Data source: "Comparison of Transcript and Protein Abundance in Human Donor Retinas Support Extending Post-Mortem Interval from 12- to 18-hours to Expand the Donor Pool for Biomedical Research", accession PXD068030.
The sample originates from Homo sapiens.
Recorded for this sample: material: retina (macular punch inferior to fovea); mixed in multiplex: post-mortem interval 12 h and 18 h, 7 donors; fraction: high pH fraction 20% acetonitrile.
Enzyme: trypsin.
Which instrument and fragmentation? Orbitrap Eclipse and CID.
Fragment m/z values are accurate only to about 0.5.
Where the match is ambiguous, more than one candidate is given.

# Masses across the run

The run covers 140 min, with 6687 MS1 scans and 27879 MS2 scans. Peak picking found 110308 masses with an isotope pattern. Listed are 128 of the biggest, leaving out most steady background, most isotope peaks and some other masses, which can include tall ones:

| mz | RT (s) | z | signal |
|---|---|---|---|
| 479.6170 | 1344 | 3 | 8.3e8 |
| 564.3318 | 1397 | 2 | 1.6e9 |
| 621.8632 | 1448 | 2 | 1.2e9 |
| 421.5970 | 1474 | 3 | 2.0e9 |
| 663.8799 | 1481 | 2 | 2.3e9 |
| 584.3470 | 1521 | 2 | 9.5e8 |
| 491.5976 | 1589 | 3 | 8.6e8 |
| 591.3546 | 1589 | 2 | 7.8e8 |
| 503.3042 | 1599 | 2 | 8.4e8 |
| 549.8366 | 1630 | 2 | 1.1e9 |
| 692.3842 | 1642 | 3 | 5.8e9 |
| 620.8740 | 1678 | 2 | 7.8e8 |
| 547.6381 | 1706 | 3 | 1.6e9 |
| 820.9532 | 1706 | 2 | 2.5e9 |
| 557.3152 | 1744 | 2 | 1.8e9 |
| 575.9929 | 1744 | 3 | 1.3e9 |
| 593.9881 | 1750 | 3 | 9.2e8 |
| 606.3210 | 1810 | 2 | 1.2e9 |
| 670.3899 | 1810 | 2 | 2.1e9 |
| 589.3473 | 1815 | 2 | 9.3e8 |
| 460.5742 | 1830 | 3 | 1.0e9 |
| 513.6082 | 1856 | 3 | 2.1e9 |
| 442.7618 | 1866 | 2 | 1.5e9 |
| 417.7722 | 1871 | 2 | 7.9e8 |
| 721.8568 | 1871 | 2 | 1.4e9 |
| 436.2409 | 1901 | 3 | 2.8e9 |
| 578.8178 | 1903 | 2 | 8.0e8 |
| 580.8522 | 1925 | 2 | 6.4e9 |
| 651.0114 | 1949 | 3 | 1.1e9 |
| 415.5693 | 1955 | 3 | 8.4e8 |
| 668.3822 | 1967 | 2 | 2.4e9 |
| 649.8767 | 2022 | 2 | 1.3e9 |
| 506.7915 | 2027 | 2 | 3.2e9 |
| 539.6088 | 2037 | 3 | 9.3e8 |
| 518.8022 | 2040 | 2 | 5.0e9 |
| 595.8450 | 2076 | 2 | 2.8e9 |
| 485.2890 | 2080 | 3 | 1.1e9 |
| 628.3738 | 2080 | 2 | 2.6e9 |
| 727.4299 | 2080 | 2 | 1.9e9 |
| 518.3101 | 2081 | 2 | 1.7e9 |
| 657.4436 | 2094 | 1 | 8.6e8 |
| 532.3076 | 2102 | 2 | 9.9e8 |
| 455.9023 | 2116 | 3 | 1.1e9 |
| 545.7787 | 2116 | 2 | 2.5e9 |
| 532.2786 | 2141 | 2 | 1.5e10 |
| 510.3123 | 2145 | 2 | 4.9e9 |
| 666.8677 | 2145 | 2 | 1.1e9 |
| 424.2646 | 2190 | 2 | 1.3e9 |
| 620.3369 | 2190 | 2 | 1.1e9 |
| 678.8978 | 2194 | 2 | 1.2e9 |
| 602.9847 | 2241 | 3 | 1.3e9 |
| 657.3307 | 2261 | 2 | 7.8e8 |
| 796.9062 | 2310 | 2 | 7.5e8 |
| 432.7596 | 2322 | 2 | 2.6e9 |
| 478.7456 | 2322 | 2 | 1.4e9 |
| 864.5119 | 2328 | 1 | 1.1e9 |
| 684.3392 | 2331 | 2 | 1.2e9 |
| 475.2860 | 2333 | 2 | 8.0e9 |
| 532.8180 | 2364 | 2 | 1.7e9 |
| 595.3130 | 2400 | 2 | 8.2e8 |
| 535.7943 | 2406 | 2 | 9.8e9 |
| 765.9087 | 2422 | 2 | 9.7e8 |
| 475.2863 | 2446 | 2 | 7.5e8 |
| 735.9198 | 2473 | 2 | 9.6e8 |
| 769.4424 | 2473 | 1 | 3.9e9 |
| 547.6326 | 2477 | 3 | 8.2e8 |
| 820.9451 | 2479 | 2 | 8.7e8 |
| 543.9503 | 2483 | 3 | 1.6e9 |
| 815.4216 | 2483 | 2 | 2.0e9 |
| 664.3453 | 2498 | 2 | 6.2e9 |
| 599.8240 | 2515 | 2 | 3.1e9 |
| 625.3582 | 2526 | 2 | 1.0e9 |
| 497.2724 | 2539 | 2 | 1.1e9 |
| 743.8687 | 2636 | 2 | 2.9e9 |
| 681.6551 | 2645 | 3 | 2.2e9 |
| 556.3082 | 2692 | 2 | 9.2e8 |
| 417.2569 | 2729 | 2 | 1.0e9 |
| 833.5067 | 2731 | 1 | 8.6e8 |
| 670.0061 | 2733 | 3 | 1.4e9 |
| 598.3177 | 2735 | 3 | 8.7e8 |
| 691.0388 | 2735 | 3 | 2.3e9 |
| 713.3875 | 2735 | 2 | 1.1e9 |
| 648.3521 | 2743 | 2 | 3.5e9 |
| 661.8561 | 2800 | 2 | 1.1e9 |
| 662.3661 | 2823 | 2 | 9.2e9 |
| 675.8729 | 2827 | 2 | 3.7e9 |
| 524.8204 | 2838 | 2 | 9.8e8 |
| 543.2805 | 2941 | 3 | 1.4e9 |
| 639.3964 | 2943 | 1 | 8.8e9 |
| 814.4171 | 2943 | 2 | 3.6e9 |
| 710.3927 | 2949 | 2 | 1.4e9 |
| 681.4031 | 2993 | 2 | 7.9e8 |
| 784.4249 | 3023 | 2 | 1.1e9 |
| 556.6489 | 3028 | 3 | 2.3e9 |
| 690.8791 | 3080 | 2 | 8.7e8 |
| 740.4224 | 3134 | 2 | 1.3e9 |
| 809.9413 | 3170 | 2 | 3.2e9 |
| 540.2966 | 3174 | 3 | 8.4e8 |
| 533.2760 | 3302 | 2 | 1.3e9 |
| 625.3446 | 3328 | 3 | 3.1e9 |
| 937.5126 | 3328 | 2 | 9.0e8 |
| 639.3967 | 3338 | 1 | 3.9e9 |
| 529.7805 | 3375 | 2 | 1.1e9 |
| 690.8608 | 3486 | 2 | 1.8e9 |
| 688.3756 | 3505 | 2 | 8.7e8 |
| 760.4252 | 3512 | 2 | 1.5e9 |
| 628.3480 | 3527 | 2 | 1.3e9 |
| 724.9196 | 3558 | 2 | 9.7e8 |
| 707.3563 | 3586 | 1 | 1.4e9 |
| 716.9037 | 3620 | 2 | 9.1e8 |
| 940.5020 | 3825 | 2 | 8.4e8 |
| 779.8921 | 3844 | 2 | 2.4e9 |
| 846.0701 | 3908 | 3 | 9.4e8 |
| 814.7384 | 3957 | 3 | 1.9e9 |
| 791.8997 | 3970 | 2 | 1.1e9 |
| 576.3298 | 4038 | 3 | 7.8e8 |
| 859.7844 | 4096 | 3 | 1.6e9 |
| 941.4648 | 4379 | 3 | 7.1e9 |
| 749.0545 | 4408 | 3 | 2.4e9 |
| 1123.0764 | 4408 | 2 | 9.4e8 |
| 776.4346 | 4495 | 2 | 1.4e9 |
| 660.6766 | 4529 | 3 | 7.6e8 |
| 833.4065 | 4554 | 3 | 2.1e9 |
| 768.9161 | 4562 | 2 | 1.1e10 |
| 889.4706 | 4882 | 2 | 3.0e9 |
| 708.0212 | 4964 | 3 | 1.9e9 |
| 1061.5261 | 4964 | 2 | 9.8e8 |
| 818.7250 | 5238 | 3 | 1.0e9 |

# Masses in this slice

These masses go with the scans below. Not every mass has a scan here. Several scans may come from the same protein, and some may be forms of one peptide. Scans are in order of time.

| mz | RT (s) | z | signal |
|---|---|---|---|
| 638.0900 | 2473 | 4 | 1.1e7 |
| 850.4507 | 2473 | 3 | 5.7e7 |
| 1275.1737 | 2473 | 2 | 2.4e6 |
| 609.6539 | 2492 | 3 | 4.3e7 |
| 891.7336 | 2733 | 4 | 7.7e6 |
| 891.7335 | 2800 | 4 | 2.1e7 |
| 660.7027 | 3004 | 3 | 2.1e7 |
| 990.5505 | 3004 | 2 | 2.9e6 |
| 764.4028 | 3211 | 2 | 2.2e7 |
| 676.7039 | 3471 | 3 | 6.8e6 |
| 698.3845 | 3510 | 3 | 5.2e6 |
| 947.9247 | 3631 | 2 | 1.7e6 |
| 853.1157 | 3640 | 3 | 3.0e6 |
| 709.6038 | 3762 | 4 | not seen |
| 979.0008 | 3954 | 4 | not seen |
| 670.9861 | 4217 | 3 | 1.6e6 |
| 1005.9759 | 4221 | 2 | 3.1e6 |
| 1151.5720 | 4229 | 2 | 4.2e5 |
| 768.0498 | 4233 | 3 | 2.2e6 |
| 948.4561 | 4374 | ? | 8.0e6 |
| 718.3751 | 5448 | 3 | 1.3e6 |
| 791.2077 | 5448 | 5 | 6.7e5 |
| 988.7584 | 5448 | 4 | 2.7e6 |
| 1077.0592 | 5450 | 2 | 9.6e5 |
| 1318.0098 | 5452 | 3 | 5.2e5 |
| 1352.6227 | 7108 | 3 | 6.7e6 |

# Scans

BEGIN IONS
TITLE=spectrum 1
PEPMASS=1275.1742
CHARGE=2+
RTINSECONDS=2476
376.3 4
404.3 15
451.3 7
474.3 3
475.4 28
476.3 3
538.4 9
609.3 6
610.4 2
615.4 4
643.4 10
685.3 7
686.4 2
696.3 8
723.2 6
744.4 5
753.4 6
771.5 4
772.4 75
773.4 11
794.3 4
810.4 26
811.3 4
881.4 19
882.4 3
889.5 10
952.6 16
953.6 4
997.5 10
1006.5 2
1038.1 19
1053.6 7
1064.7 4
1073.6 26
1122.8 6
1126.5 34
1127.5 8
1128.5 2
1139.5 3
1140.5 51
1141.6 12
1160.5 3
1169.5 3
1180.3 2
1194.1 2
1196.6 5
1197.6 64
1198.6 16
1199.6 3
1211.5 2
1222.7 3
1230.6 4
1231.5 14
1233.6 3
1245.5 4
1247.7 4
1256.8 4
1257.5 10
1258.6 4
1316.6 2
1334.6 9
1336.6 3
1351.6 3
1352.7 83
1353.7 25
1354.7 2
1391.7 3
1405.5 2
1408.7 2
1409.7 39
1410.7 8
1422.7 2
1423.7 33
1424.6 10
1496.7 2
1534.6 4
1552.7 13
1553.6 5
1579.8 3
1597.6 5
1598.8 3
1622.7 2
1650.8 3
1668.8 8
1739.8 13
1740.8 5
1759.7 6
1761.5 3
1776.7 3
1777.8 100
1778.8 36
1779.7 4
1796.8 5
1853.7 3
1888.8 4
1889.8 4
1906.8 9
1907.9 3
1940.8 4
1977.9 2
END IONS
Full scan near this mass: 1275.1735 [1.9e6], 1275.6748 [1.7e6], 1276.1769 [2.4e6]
Labelled peaks: [(376.3, "a1"), (404.3, "b1"), (451.3, "y1"), (475.4, "b2"), (476.3, "b2+i"), (538.4, "y2"), (609.3, "y3"), (610.4, "y3+i"), (615.4, "a4"), (643.4, "b4"), (696.3, "y4"), (744.4, "a5"), (753.4, "y5"), (772.4, "b5"), (773.4, "b5+i"), (810.4, "y6"), (811.3, "y6+i"), (881.4, "y7"), (882.4, "y7+i"), (889.5, "y16(2+)"), (952.6, "y8"), (953.6, "y8+i"), (997.5, "b7"), (1038.1, "y19(2+)"), (1053.6, "y9"), (1073.6, "y20(2+)"), (1126.5, "b8"), (1127.5, "b8+i"), (1140.5, "y10"), (1141.6, "y10+i"), (1197.6, "b9"), (1198.6, "b9+i"), (1334.6, "y12-H2O"), (1352.7, "y12"), (1353.7, "y12+i"), (1391.7, "b11-H2O"), (1409.7, "b11"), (1410.7, "b11+i"), (1423.7, "y13"), (1424.6, "y13+i"), (1496.7, "b12"), (1534.6, "y14-H2O"), (1552.7, "y14"), (1553.6, "y14+i"), (1579.8, "b13-H2O"), (1597.6, "b13"), (1650.8, "b14-H2O"), (1668.8, "b14"), (1739.8, "b15"), (1740.8, "b15+i"), (1777.8, "y16"), (1778.8, "y16+i"), (1796.8, "b16"), (1888.8, "y17-H2O"), (1906.8, "y17"), (1907.9, "y17+i"), (1940.8, "b18"), (1977.9, "y18")]
Proposed sequence: (tmtpro)-VAPAEPQEAPDSTAAGGSASK(tmtpro) [99%]

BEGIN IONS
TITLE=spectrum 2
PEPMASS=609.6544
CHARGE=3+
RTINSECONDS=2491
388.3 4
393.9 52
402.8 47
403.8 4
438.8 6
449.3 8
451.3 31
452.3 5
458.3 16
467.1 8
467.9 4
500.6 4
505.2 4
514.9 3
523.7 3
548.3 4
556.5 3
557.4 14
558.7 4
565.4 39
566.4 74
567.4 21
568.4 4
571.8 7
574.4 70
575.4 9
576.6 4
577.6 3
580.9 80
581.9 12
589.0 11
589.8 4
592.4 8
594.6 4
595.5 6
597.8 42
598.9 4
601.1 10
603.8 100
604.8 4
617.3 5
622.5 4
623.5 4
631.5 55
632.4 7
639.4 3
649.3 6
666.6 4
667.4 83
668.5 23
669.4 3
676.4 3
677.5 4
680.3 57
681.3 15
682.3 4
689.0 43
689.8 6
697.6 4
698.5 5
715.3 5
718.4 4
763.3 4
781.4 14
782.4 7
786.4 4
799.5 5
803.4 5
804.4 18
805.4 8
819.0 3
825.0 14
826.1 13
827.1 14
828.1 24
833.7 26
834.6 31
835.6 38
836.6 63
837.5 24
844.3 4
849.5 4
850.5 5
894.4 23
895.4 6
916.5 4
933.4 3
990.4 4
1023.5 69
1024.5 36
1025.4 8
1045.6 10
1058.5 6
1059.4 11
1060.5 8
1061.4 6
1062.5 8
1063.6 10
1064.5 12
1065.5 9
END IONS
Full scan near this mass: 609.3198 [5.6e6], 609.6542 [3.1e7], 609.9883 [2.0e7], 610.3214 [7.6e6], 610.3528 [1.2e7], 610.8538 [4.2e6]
Labelled peaks: [(402.8, "y4(2+)"), (451.3, "y1"), (452.3, "y1+i"), (458.3, "y5-H2O(2+)"), (565.4, "b2 or y7-H2O(2+)"), (566.4, "y2"), (567.4, "y2+i"), (574.4, "y7(2+)"), (580.9, "b7(2+)"), (603.8, "precursor-H2O(3+)"), (631.5, "b8(2+)"), (667.4, "y3"), (668.5, "y3+i"), (680.3, "b3"), (681.3, "b3+i"), (689.0, "b9(2+)"), (763.3, "b4-H2O"), (781.4, "b4"), (782.4, "b4+i"), (786.4, "y4-H2O"), (804.4, "y4"), (805.4, "y4+i"), (894.4, "b5"), (895.4, "b5+i"), (933.4, "y5"), (1023.5, "b6"), (1024.5, "b6+i")]
Proposed sequence: (tmtpro)-MEDTLEHTDK(tmtpro) [99%]

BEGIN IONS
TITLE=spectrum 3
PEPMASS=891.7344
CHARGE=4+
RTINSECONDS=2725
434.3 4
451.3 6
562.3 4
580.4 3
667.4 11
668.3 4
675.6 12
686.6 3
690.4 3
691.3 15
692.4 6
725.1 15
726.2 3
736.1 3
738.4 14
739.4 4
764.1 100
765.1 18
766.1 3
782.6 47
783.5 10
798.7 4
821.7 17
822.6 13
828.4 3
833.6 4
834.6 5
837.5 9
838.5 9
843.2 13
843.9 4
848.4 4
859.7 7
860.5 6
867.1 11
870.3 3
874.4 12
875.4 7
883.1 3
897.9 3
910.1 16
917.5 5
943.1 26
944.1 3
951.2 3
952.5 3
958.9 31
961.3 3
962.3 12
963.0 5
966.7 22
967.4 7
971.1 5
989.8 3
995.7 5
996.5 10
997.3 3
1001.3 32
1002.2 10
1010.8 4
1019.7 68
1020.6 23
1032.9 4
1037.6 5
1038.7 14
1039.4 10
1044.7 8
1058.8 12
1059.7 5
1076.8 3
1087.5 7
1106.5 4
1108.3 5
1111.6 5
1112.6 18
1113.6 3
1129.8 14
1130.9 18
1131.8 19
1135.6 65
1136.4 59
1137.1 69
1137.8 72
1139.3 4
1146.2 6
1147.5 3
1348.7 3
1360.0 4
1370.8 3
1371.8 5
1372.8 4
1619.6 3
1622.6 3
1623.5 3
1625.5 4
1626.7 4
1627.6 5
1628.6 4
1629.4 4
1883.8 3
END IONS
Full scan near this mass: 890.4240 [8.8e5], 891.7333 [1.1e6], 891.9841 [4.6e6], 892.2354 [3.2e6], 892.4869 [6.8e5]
Labelled peaks: [(451.3, "y1"), (580.4, "y2"), (667.4, "y3"), (668.3, "y3+i"), (675.6, "b6(2+)"), (691.3, "b3"), (692.4, "b3+i"), (725.1, "b7(2+)"), (738.4, "y4"), (739.4, "y4+i"), (764.1, "y9(2+)"), (782.6, "b8(2+)"), (821.7, "y10(2+)"), (837.5, "y5"), (843.2, "b14(3+)"), (867.1, "b15(3+)"), (910.1, "b16(3+)"), (917.5, "b5"), (943.1, "b17(3+)"), (958.9, "y18(3+)"), (962.3, "b11(2+)"), (966.7, "y6"), (1001.3, "y13(2+)"), (1019.7, "b12(2+)"), (1037.6, "y7"), (1039.4, "b13-H2O(2+) or b13-NH3(2+)"), (1058.8, "y14(2+)"), (1108.3, "y15(2+)")]
Proposed sequence: (tmtpro)-EQEPEK(tmtpro)VDTEEDGK(tmtpro)AEVASEK(tmtpro) [99%]

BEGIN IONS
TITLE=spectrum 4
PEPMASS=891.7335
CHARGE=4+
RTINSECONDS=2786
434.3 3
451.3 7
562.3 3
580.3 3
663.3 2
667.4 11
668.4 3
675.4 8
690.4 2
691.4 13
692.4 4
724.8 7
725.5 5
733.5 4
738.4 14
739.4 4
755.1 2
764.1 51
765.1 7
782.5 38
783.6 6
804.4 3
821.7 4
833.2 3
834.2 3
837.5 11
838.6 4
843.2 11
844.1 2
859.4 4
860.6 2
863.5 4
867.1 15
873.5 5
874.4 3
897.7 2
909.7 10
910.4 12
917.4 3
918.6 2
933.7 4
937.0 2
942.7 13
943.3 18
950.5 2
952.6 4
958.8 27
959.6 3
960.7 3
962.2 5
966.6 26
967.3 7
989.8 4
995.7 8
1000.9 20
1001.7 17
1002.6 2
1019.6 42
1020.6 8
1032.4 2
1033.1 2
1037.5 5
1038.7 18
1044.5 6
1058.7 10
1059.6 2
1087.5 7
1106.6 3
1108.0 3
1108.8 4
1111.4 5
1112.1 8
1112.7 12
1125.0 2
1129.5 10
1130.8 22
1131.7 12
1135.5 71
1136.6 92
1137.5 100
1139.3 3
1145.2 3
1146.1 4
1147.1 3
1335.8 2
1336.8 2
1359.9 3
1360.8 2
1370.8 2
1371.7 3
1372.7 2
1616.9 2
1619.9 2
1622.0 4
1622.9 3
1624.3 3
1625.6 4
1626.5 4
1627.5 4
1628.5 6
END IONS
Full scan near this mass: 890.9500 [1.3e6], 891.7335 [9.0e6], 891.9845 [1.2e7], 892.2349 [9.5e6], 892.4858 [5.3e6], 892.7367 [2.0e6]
Same precursor as scan 3. Shared peaks include that scan's y4, y5, y6, y7, y9(2+), y13(2+), y14(2+) and y18(3+).
Labelled peaks: [(451.3, "y1"), (562.3, "b2"), (580.3, "y2"), (667.4, "y3"), (668.4, "y3+i"), (675.4, "b6(2+)"), (691.4, "b3"), (692.4, "b3+i"), (738.4, "y4"), (739.4, "y4+i"), (764.1, "y9(2+)"), (782.5, "b8(2+)"), (837.5, "y5"), (838.6, "y5+i"), (843.2, "b14(3+)"), (867.1, "b15(3+)"), (917.4, "b5"), (918.6, "b5+i"), (958.8, "y18(3+)"), (962.2, "b11(2+)"), (966.6, "y6"), (995.7, "b19(3+) or y19-H2O(3+)"), (1000.9, "y13(2+)"), (1019.6, "b12(2+)"), (1037.5, "y7"), (1058.7, "y14(2+)")]
Proposed sequence: (tmtpro)-EQEPEK(tmtpro)VDTEEDGK(tmtpro)AEVASEK(tmtpro) [99%]

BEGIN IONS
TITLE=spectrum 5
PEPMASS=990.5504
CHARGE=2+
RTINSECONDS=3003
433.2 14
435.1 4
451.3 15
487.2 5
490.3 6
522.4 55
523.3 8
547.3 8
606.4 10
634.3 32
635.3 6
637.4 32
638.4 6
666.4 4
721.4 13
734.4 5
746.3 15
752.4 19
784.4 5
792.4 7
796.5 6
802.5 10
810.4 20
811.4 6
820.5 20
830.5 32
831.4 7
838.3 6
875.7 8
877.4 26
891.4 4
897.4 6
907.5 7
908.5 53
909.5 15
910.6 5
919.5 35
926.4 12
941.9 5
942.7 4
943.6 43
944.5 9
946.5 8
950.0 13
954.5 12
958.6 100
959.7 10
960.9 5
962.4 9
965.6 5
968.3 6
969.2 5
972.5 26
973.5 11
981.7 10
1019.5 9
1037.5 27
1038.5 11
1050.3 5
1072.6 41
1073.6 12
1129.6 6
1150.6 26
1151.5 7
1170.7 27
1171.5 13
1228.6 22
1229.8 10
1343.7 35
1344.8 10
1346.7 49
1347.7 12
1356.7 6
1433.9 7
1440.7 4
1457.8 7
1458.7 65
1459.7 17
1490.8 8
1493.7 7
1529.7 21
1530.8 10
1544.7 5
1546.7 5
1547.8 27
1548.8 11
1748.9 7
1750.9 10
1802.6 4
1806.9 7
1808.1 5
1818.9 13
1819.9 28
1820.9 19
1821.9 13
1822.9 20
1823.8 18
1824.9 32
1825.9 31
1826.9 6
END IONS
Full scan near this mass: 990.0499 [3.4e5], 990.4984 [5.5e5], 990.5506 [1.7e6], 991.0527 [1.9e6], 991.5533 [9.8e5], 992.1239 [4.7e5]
Labelled peaks: [(433.2, "b1"), (451.3, "y1"), (490.3, "b2"), (522.4, "y2"), (523.3, "y2+i"), (547.3, "b3"), (606.4, "a4"), (634.3, "b4"), (635.3, "b4+i"), (637.4, "y3"), (638.4, "y3+i"), (734.4, "y4-H2O"), (752.4, "y4"), (802.5, "a6"), (830.5, "b6"), (831.4, "b6+i"), (891.4, "y6-NH3"), (908.5, "y6"), (909.5, "y6+i"), (926.4, "b7-NH3"), (943.6, "b7"), (944.5, "b7+i"), (981.7, "precursor-H2O(2+)"), (1019.5, "y7-H2O"), (1037.5, "y7"), (1038.5, "y7+i"), (1072.6, "b8"), (1073.6, "b8+i"), (1129.6, "b9"), (1150.6, "y8"), (1151.5, "y8+i"), (1228.6, "b10"), (1229.8, "b10+i"), (1343.7, "b11"), (1344.8, "b11+i"), (1346.7, "y10"), (1347.7, "y10+i"), (1433.9, "y11"), (1440.7, "b12-H2O"), (1458.7, "b12"), (1459.7, "b12+i"), (1490.8, "y12"), (1529.7, "b13"), (1547.8, "y13"), (1548.8, "y13+i")]
Proposed sequence: (tmtpro)-QGGSPVIEGVDDAK(tmtpro) [99%]

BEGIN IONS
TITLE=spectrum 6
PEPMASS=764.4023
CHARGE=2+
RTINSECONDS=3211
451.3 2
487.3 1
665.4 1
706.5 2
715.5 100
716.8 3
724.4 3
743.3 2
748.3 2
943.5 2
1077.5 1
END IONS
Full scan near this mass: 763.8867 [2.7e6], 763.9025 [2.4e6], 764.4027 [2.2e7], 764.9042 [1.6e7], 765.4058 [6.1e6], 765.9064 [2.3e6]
Labelled peaks: [(451.3, "y1"), (487.3, "b2-H3PO4"), (715.5, "precursor-H3PO4(2+)"), (743.3, "y3"), (1077.5, "b6")]
Proposed sequence: (tmtpro)-LS(ph)AEYEK(tmtpro) [80%] or anything else [20%]

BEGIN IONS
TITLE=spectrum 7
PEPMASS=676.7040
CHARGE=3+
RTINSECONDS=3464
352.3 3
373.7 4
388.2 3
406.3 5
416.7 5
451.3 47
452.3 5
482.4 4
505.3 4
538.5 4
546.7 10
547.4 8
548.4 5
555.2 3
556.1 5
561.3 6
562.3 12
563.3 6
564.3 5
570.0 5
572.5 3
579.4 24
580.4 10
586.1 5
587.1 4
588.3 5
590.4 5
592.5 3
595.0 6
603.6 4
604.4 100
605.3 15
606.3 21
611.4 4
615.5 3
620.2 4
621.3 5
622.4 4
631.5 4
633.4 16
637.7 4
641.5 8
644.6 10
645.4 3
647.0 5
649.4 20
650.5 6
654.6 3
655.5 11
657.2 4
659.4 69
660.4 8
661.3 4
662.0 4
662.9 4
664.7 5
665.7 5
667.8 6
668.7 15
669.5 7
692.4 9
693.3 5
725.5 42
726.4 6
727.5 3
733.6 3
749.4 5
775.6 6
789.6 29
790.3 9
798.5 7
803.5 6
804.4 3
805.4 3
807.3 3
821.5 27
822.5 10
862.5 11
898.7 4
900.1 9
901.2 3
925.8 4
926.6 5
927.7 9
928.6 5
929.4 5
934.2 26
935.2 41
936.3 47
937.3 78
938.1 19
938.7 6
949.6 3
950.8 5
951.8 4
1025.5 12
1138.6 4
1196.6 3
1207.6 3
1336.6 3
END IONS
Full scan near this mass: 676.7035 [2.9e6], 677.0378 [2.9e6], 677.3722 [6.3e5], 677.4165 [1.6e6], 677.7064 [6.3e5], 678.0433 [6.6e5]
Labelled peaks: [(451.3, "y1"), (452.3, "y1+i"), (546.7, "b6(2+)"), (562.3, "y2-NH3"), (563.3, "y2-NH3+i"), (579.4, "y2"), (580.4, "y2+i"), (604.4, "b7(2+)"), (668.7, "b8(2+)"), (692.4, "y3"), (693.3, "y3+i"), (725.5, "b9(2+)"), (789.6, "b10(2+)"), (803.5, "y4-H2O"), (804.4, "y4-H2O+i"), (821.5, "y4"), (822.5, "y4+i"), (936.3, "y5"), (1196.6, "y7"), (1207.6, "b7"), (1336.6, "b8")]
Proposed sequence: (tmtpro)-RIEEMEDELQK(tmtpro) [99%]

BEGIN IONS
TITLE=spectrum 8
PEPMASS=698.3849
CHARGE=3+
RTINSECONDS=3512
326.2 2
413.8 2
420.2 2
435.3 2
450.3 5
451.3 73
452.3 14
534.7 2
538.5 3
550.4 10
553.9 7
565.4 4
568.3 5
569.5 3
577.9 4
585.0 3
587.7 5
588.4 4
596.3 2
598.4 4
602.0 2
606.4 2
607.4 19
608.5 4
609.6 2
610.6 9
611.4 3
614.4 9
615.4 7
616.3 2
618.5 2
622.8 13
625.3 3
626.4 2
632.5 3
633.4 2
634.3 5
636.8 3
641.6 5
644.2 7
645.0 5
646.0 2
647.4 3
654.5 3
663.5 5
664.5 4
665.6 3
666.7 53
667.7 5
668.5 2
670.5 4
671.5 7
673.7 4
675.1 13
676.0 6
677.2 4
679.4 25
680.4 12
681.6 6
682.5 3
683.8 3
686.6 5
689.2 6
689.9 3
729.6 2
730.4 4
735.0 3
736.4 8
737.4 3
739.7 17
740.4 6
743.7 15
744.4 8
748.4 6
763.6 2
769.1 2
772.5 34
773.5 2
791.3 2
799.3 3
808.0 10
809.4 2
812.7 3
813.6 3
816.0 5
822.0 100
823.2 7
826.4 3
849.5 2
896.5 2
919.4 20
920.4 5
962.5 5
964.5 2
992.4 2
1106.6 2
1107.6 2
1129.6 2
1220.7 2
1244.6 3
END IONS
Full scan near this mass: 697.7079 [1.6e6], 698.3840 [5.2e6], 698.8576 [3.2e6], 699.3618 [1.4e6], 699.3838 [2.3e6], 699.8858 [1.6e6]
Labelled peaks: [(451.3, "y1"), (452.3, "y1+i"), (550.4, "y2"), (607.4, "y3"), (608.5, "y3+i"), (622.8, "b8(2+)"), (679.4, "b9(2+)"), (736.4, "y4"), (737.4, "y4+i"), (743.7, "b10(2+)"), (772.5, "b11(2+)"), (822.0, "b12(2+)"), (849.5, "y5"), (919.4, "b5"), (920.4, "b5+i"), (964.5, "y6"), (1129.6, "b7"), (1244.6, "b8")]
Proposed sequence: (tmtpro)-QDDQQPLDLEGVK(tmtpro) [99%]

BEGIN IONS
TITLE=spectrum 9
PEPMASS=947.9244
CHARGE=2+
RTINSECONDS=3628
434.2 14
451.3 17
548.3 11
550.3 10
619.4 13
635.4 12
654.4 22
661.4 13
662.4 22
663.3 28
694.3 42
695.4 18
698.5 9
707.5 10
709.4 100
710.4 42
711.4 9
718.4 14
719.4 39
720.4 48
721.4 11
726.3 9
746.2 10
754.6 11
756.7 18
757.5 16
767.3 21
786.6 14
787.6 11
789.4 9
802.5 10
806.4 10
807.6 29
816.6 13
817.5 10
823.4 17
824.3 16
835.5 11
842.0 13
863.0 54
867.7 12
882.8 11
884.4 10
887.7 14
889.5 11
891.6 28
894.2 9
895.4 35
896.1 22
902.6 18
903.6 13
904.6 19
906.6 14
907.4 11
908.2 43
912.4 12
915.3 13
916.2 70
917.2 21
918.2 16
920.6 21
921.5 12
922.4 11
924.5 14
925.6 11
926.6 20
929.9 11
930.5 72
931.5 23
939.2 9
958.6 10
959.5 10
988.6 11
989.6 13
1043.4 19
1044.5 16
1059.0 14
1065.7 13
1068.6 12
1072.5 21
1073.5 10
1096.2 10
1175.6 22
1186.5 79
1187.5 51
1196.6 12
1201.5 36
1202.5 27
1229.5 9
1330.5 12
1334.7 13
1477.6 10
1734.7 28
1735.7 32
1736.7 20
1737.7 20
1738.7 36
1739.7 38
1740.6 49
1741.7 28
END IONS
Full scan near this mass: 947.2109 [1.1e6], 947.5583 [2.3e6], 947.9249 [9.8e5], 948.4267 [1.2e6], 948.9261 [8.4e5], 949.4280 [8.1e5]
Labelled peaks: [(434.2, "y4"), (694.3, "b3"), (695.4, "b3+i"), (709.4, "y6"), (710.4, "y6+i"), (806.4, "b4-NH3 or y7-H2O"), (823.4, "b4"), (924.5, "b5"), (939.2, "precursor-H2O(2+)"), (1072.5, "y9"), (1073.5, "y9+i"), (1186.5, "b7"), (1187.5, "b7+i"), (1201.5, "y10"), (1202.5, "y10+i")]
Proposed sequence: (tmtpro)-NC(cam)DETFDFQAMGR [80%] or anything else [20%]

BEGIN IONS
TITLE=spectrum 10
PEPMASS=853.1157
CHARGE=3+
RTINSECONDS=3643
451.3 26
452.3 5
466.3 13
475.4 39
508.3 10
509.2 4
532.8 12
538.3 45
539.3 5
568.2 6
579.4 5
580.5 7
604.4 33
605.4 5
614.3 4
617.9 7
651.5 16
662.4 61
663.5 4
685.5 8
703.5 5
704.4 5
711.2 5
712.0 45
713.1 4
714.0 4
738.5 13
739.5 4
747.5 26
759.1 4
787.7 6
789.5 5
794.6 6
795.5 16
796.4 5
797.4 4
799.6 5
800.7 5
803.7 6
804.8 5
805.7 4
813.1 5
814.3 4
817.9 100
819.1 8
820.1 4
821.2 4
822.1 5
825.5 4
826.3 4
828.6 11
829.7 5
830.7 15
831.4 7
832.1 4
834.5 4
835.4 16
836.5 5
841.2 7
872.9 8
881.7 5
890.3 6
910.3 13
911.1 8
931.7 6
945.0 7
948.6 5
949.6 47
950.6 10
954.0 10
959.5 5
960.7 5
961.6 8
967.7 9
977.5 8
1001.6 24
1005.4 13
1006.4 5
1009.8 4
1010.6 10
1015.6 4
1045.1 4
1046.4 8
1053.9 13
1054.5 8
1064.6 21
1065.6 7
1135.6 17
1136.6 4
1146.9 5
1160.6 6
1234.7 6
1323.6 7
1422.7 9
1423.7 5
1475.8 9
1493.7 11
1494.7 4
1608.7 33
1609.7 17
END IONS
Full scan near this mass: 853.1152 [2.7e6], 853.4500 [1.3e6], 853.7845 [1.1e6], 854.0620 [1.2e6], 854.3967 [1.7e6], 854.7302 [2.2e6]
Labelled peaks: [(451.3, "y1"), (452.3, "y1+i"), (475.4, "y7(2+)"), (532.8, "y8(2+)"), (538.3, "y2"), (539.3, "y2+i"), (604.4, "b3"), (605.4, "b3+i"), (617.9, "y10(2+)"), (651.5, "y3"), (662.4, "b9(2+)"), (712.0, "b10(2+)"), (738.5, "y4"), (739.5, "y4+i"), (747.5, "b11(2+) or y12-H2O(2+)"), (795.5, "y5"), (796.4, "y5+i"), (834.5, "y6-H2O"), (835.4, "y6-NH3"), (836.5, "y6-NH3+i"), (872.9, "b14-H2O(2+)"), (910.3, "b15(2+)"), (949.6, "y7"), (950.6, "y7+i"), (954.0, "b16(2+)"), (959.5, "b6"), (977.5, "y16(2+)"), (1001.6, "b17-H2O(2+)"), (1010.6, "b17(2+)"), (1053.9, "b18(2+)"), (1064.6, "y8"), (1065.6, "y8+i"), (1135.6, "y9"), (1136.6, "y9+i"), (1160.6, "b8"), (1234.7, "y10"), (1323.6, "b9"), (1422.7, "b10"), (1423.7, "b10+i"), (1475.8, "b11-H2O"), (1493.7, "b11"), (1608.7, "b12"), (1609.7, "b12+i")]
Proposed sequence: (tmtpro)-GEIPEESNYVADPGGSLSK(tmtpro) [99%]

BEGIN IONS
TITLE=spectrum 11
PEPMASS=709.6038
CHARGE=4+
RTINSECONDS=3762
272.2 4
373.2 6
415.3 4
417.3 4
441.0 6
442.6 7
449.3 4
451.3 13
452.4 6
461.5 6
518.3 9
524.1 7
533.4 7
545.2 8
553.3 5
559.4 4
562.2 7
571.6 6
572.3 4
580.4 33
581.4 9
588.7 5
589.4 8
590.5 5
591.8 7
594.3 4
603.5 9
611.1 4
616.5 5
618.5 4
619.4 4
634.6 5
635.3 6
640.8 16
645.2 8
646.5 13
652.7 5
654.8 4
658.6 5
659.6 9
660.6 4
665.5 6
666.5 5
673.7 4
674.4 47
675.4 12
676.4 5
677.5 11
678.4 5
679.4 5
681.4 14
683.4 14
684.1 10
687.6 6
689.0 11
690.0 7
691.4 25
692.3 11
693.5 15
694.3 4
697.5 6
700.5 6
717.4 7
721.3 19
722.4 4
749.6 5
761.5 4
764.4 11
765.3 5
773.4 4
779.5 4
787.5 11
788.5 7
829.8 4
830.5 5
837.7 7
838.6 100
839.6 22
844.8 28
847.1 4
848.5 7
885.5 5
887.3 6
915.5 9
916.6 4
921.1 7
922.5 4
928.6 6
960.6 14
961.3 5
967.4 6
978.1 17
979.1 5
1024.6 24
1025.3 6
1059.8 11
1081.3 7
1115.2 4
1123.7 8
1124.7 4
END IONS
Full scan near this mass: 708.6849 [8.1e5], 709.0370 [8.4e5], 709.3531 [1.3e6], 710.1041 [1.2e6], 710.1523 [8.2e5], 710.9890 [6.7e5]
Labelled peaks: [(417.3, "y3"), (518.3, "b2"), (545.2, "y4"), (580.4, "y9(2+)"), (589.4, "b3"), (674.4, "y5"), (675.4, "y5+i"), (717.4, "b4"), (787.5, "y6"), (788.5, "y6+i"), (838.6, "b12(2+)"), (915.5, "y7"), (916.6, "y7+i"), (960.6, "b14(2+)"), (978.1, "y16(2+)"), (1024.6, "b15(2+)"), (1059.8, "y17(2+)"), (1123.7, "y18(2+)")]
Proposed sequence: (tmtpro)-NVAQYNANHPDFPM(ox)QIEQLER picked at isotope +1 [90%] or (tmtpro)-NVAQYNANHPDFP(ox)MQIEQLER picked at isotope +1 [10%]
Too few site-determining ions to place the modification firmly.

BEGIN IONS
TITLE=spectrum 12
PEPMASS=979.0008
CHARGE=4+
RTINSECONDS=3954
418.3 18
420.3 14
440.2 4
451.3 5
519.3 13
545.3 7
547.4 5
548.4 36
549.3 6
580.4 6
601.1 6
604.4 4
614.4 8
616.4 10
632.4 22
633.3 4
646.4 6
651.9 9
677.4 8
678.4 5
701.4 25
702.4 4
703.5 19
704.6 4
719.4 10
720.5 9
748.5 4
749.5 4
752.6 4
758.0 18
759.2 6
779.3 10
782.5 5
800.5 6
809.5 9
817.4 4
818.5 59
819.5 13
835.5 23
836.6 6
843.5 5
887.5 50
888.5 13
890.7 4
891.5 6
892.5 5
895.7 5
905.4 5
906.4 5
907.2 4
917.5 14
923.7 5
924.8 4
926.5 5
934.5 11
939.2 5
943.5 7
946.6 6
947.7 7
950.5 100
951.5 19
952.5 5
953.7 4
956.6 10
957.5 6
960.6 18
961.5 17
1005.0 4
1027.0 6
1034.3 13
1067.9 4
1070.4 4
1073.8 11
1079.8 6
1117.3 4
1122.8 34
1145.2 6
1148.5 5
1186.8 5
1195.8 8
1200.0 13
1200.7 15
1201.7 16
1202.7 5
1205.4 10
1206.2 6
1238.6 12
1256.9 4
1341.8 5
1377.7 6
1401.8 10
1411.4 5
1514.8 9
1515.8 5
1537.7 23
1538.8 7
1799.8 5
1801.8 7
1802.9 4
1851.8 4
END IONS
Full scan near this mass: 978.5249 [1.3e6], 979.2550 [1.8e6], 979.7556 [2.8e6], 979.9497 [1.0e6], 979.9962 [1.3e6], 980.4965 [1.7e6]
Labelled peaks: [(418.3, "y5(2+)"), (451.3, "y1"), (548.4, "y2"), (549.3, "y2+i"), (616.4, "b9(2+)"), (651.9, "b10(2+)"), (677.4, "y3"), (678.4, "y3+i"), (701.4, "b11(2+)"), (748.5, "y4"), (758.0, "b12(2+)"), (779.3, "b4"), (809.5, "y12(2+)"), (817.4, "y5-H2O"), (818.5, "y5-NH3"), (819.5, "y5-NH3+i"), (835.5, "y5"), (836.6, "y5+i"), (946.6, "y6-H2O"), (1034.3, "b17(2+)"), (1200.0, "y19(2+)"), (1256.9, "y20(2+)"), (1341.8, "y22(2+)"), (1401.8, "b11"), (1411.4, "b24(2+)"), (1514.8, "b12"), (1515.8, "b12+i")]
Proposed sequence: (tmtpro)-EC(cam)GQPAGQVAVLPEVQVTQNPANEQESAEPK(tmtpro) [99%]

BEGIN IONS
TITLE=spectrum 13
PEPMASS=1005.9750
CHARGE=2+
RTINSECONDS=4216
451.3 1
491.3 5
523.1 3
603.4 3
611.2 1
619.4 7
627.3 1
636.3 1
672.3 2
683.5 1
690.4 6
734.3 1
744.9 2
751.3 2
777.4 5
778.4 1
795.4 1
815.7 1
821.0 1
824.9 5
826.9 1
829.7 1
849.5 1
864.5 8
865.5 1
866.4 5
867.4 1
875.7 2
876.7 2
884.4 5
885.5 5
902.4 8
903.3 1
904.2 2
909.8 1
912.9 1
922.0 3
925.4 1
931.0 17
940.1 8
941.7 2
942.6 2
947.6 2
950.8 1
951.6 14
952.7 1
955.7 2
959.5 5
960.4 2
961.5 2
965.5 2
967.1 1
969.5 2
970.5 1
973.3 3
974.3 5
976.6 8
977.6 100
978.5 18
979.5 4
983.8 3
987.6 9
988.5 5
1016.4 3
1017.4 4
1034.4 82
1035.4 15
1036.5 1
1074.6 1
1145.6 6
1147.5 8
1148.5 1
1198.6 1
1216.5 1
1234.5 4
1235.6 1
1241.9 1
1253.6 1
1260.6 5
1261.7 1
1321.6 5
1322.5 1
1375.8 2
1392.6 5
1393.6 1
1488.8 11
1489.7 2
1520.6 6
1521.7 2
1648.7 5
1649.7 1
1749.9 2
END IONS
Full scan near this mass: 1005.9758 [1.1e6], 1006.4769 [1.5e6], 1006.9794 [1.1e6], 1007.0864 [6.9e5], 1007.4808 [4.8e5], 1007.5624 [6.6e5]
Labelled peaks: [(491.3, "b1"), (523.1, "y4"), (619.4, "b2"), (672.3, "b3-H2O"), (690.4, "b3"), (777.4, "b4"), (778.4, "b4+i"), (864.5, "b5"), (865.5, "b5+i"), (866.4, "y7"), (867.4, "y7+i"), (959.5, "b6-H2O"), (977.6, "b6"), (978.5, "b6+i"), (1016.4, "y9-H2O"), (1017.4, "y9-NH3"), (1034.4, "y9"), (1035.4, "y9+i"), (1145.6, "b8"), (1147.5, "y10"), (1148.5, "y10+i"), (1234.5, "y11"), (1235.6, "y11+i"), (1260.6, "b9"), (1261.7, "b9+i"), (1321.6, "y12"), (1322.5, "y12+i"), (1375.8, "b10"), (1392.6, "y13"), (1393.6, "y13+i"), (1488.8, "b11"), (1489.7, "b11+i"), (1520.6, "y14"), (1521.7, "y14+i"), (1648.7, "b12"), (1649.7, "b12+i")]
Proposed sequence: (tmtpro)-WQASSLPADDLC(cam)TEN [99%]

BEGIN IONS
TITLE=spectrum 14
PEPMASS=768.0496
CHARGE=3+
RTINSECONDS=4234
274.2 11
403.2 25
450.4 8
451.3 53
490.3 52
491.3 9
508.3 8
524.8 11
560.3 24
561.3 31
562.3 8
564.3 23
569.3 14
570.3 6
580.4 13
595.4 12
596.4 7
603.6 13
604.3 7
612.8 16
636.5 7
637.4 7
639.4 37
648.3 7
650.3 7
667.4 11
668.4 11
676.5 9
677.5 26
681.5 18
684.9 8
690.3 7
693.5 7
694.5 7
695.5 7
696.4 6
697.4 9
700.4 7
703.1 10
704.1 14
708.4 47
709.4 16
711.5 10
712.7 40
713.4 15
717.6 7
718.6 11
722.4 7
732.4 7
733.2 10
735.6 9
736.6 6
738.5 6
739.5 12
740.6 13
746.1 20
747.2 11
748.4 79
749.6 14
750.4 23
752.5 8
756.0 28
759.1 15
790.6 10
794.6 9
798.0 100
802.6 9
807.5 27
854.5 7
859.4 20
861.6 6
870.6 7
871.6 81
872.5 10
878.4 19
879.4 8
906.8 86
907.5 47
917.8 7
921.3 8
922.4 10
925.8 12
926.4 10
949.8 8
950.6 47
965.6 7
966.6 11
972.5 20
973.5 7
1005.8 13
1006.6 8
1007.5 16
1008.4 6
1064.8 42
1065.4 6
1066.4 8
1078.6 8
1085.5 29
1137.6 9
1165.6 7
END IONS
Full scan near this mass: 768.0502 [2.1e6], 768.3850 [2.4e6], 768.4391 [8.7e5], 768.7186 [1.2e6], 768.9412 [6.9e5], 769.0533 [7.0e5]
Labelled peaks: [(274.2, "y2"), (403.2, "y3"), (490.3, "y4 or b2"), (561.3, "y5"), (562.3, "y5+i"), (612.8, "b9(2+)"), (639.4, "b10-H2O(2+)"), (648.3, "b10(2+)"), (650.3, "b3"), (690.3, "y6-H2O"), (708.4, "y6"), (709.4, "y6+i"), (712.7, "y14(2+) or b11(2+)"), (739.5, "b12-H2O(2+)"), (748.4, "b12(2+)"), (798.0, "b13(2+)"), (807.5, "y7"), (871.6, "b14(2+)"), (878.4, "y8 or b5"), (906.8, "y17(2+) or b15(2+)"), (950.6, "b16(2+)"), (1007.5, "y9"), (1008.4, "y9+i"), (1064.8, "b18(2+)"), (1066.4, "b7"), (1078.6, "y10"), (1137.6, "b8"), (1165.6, "y11")]
Proposed sequence: (tmtpro)-ANC(cam)IDSTASAEAVFASEVR [99%]

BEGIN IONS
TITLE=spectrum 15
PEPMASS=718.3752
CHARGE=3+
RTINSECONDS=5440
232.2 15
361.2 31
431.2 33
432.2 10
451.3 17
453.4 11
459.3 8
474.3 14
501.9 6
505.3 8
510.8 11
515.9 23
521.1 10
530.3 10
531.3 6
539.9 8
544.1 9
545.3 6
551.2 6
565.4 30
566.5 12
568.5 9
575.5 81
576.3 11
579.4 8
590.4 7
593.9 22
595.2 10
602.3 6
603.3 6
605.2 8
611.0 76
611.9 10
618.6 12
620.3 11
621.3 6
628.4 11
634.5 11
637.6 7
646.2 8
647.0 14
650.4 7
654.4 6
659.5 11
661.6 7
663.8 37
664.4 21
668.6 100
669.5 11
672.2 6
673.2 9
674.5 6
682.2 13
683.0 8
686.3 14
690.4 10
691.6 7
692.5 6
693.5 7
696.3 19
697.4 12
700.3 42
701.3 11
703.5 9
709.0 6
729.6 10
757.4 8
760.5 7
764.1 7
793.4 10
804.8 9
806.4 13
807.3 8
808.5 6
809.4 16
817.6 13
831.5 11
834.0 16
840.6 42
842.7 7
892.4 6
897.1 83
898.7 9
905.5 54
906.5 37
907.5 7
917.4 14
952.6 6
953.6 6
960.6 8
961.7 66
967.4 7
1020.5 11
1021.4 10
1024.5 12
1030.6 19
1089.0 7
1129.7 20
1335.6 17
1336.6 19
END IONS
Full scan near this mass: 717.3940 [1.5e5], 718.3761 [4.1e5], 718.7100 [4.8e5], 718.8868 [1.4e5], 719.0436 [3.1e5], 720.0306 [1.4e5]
Labelled peaks: [(232.2, "y2"), (361.2, "y3"), (474.3, "y4"), (565.4, "b8(2+)"), (593.9, "b9(2+)"), (602.3, "b3-H2O"), (620.3, "b3"), (628.4, "b10-H2O(2+)"), (637.6, "b10(2+)"), (659.5, "y13-H2O(2+)"), (663.8, "b11-H2O(2+)"), (668.6, "y13(2+)"), (673.2, "b11(2+)"), (696.3, "y6"), (703.5, "b4-H2O"), (729.6, "b12(2+)"), (809.4, "y7"), (840.6, "b14(2+)"), (897.1, "b15(2+)"), (917.4, "b6"), (952.6, "b16-H2O(2+)"), (961.7, "b16(2+)"), (967.4, "y9"), (1024.5, "y10"), (1030.6, "b7"), (1129.7, "b8"), (1335.6, "y13")]
Proposed sequence: (tmtpro)-GEETPVIVGSALC(triox)ALEGR [90%]

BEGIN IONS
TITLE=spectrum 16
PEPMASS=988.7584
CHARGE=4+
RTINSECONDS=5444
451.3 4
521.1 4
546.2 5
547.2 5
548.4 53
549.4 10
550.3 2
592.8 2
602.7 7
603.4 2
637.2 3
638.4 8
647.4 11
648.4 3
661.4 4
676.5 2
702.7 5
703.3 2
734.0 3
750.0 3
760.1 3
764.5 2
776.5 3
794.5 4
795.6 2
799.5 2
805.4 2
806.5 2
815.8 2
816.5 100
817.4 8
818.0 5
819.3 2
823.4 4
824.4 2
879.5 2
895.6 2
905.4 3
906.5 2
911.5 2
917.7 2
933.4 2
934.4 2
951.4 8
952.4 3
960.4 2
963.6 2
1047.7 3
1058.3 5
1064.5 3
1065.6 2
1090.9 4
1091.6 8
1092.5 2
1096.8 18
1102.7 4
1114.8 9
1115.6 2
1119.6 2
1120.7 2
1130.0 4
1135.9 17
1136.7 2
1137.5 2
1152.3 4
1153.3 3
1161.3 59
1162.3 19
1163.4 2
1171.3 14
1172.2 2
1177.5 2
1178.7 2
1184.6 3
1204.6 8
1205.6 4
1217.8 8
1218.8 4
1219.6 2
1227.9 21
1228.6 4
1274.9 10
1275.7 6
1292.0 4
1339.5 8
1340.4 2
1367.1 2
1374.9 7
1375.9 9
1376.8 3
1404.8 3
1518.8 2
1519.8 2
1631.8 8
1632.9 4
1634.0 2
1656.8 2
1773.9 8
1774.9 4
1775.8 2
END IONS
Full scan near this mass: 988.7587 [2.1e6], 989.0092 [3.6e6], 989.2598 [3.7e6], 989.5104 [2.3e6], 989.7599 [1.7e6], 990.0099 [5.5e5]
Labelled peaks: [(451.3, "y1"), (548.4, "y2"), (549.4, "y2+i"), (638.4, "b10(2+)"), (647.4, "y3"), (648.4, "y3+i"), (661.4, "b4"), (794.5, "y4"), (795.6, "y4+i"), (816.5, "b13(2+)"), (895.6, "y5"), (905.4, "b6"), (906.5, "b6+i"), (1091.6, "b8"), (1092.5, "b8+i"), (1114.8, "b18(2+)"), (1161.3, "y17(2+)"), (1171.3, "b19(2+)"), (1184.6, "y7"), (1204.6, "b9"), (1205.6, "b9+i"), (1217.8, "y18(2+)"), (1227.9, "b20(2+)"), (1274.9, "y19(2+)"), (1374.9, "y21(2+)"), (1375.9, "b23-H2O(2+)"), (1404.8, "b11"), (1631.8, "b13"), (1632.9, "b13+i")]
Proposed sequence: (tmtpro)-GEAVDEGEIAENLPEQEILIQSVC(cam)ETM(ox)VPK(tmtpro) [99%]

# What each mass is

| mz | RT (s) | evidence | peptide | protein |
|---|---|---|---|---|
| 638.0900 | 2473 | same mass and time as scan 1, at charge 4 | (tmtpro)-VAPAEPQEAPDSTAAGGSASK(tmtpro) | TKFC |
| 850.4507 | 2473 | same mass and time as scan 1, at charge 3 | (tmtpro)-VAPAEPQEAPDSTAAGGSASK(tmtpro) | TKFC |
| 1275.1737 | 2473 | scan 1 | (tmtpro)-VAPAEPQEAPDSTAAGGSASK(tmtpro) | TKFC |
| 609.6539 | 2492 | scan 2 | (tmtpro)-MEDTLEHTDK(tmtpro) | AKAP12 |
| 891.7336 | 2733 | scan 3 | (tmtpro)-EQEPEK(tmtpro)VDTEEDGK(tmtpro)AEVASEK(tmtpro) | AKAP12 |
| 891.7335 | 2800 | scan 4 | (tmtpro)-EQEPEK(tmtpro)VDTEEDGK(tmtpro)AEVASEK(tmtpro) | AKAP12 |
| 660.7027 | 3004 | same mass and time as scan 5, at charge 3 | (tmtpro)-QGGSPVIEGVDDAK(tmtpro) | MYO5A |
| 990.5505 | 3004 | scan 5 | (tmtpro)-QGGSPVIEGVDDAK(tmtpro) | MYO5A |
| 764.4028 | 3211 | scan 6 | (tmtpro)-LS(ph)AEYEK(tmtpro) (uncertain) | AKAP12, if the peptide is right |
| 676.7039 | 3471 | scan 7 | (tmtpro)-RIEEMEDELQK(tmtpro) | MIA3 |
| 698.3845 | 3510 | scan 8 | (tmtpro)-QDDQQPLDLEGVK(tmtpro) | KMT2A |
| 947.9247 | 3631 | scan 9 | (tmtpro)-NC(cam)DETFDFQAMGR (uncertain) | DYNC1H1, if the peptide is right |
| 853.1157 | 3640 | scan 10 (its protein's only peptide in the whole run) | (tmtpro)-GEIPEESNYVADPGGSLSK(tmtpro) | ZBTB38 (rests on one peptide) |
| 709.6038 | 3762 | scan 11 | (tmtpro)-NVAQYNANHPDFPM(ox)QIEQLER picked at isotope +1 (site uncertain) | DYNC1H1 |
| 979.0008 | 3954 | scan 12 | (tmtpro)-EC(cam)GQPAGQVAVLPEVQVTQNPANEQESAEPK(tmtpro) | KMT2A |
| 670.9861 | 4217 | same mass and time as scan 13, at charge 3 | (tmtpro)-WQASSLPADDLC(cam)TEN | DYNC1H1 |
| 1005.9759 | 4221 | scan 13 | (tmtpro)-WQASSLPADDLC(cam)TEN | DYNC1H1 |
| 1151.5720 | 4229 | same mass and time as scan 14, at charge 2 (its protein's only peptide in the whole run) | (tmtpro)-ANC(cam)IDSTASAEAVFASEVR | FBLL1 (rests on one peptide) |
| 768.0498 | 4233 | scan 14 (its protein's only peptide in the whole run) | (tmtpro)-ANC(cam)IDSTASAEAVFASEVR | FBLL1 (rests on one peptide) |
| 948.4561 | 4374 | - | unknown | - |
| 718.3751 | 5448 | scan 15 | (tmtpro)-GEETPVIVGSALC(triox)ALEGR | TUFM |
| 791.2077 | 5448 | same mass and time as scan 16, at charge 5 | (tmtpro)-GEAVDEGEIAENLPEQEILIQSVC(cam)ETM(ox)VPK(tmtpro) | DYNC1H1 |
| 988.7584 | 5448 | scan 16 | (tmtpro)-GEAVDEGEIAENLPEQEILIQSVC(cam)ETM(ox)VPK(tmtpro) | DYNC1H1 |
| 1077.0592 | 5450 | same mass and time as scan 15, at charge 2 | (tmtpro)-GEETPVIVGSALC(triox)ALEGR | TUFM |
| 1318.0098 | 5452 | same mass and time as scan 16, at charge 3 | (tmtpro)-GEAVDEGEIAENLPEQEILIQSVC(cam)ETM(ox)VPK(tmtpro) | DYNC1H1 |
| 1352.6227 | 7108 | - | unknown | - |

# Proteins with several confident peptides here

- Scans 2, 3 and 4: 2 peptides of A-kinase anchor protein 12 (AKAP12, Q02952). These scans cover residues 329-349 and 1239-1248 of its 1782 residues. Scan 6 may belong here too.
- Scans 8 and 12: 2 peptides of Histone-lysine N-methyltransferase 2A (KMT2A, Q03164). These scans cover residues 1700-1712 and 3603-3633 of its 3969 residues.
- Scans 11, 13 and 16: 3 peptides of Cytoplasmic dynein 1 heavy chain 1 (DYNC1H1, Q14204). These scans cover residues 2119-2148, 2468-2488 and 3562-3576 of its 4646 residues. Scan 9 may belong here too.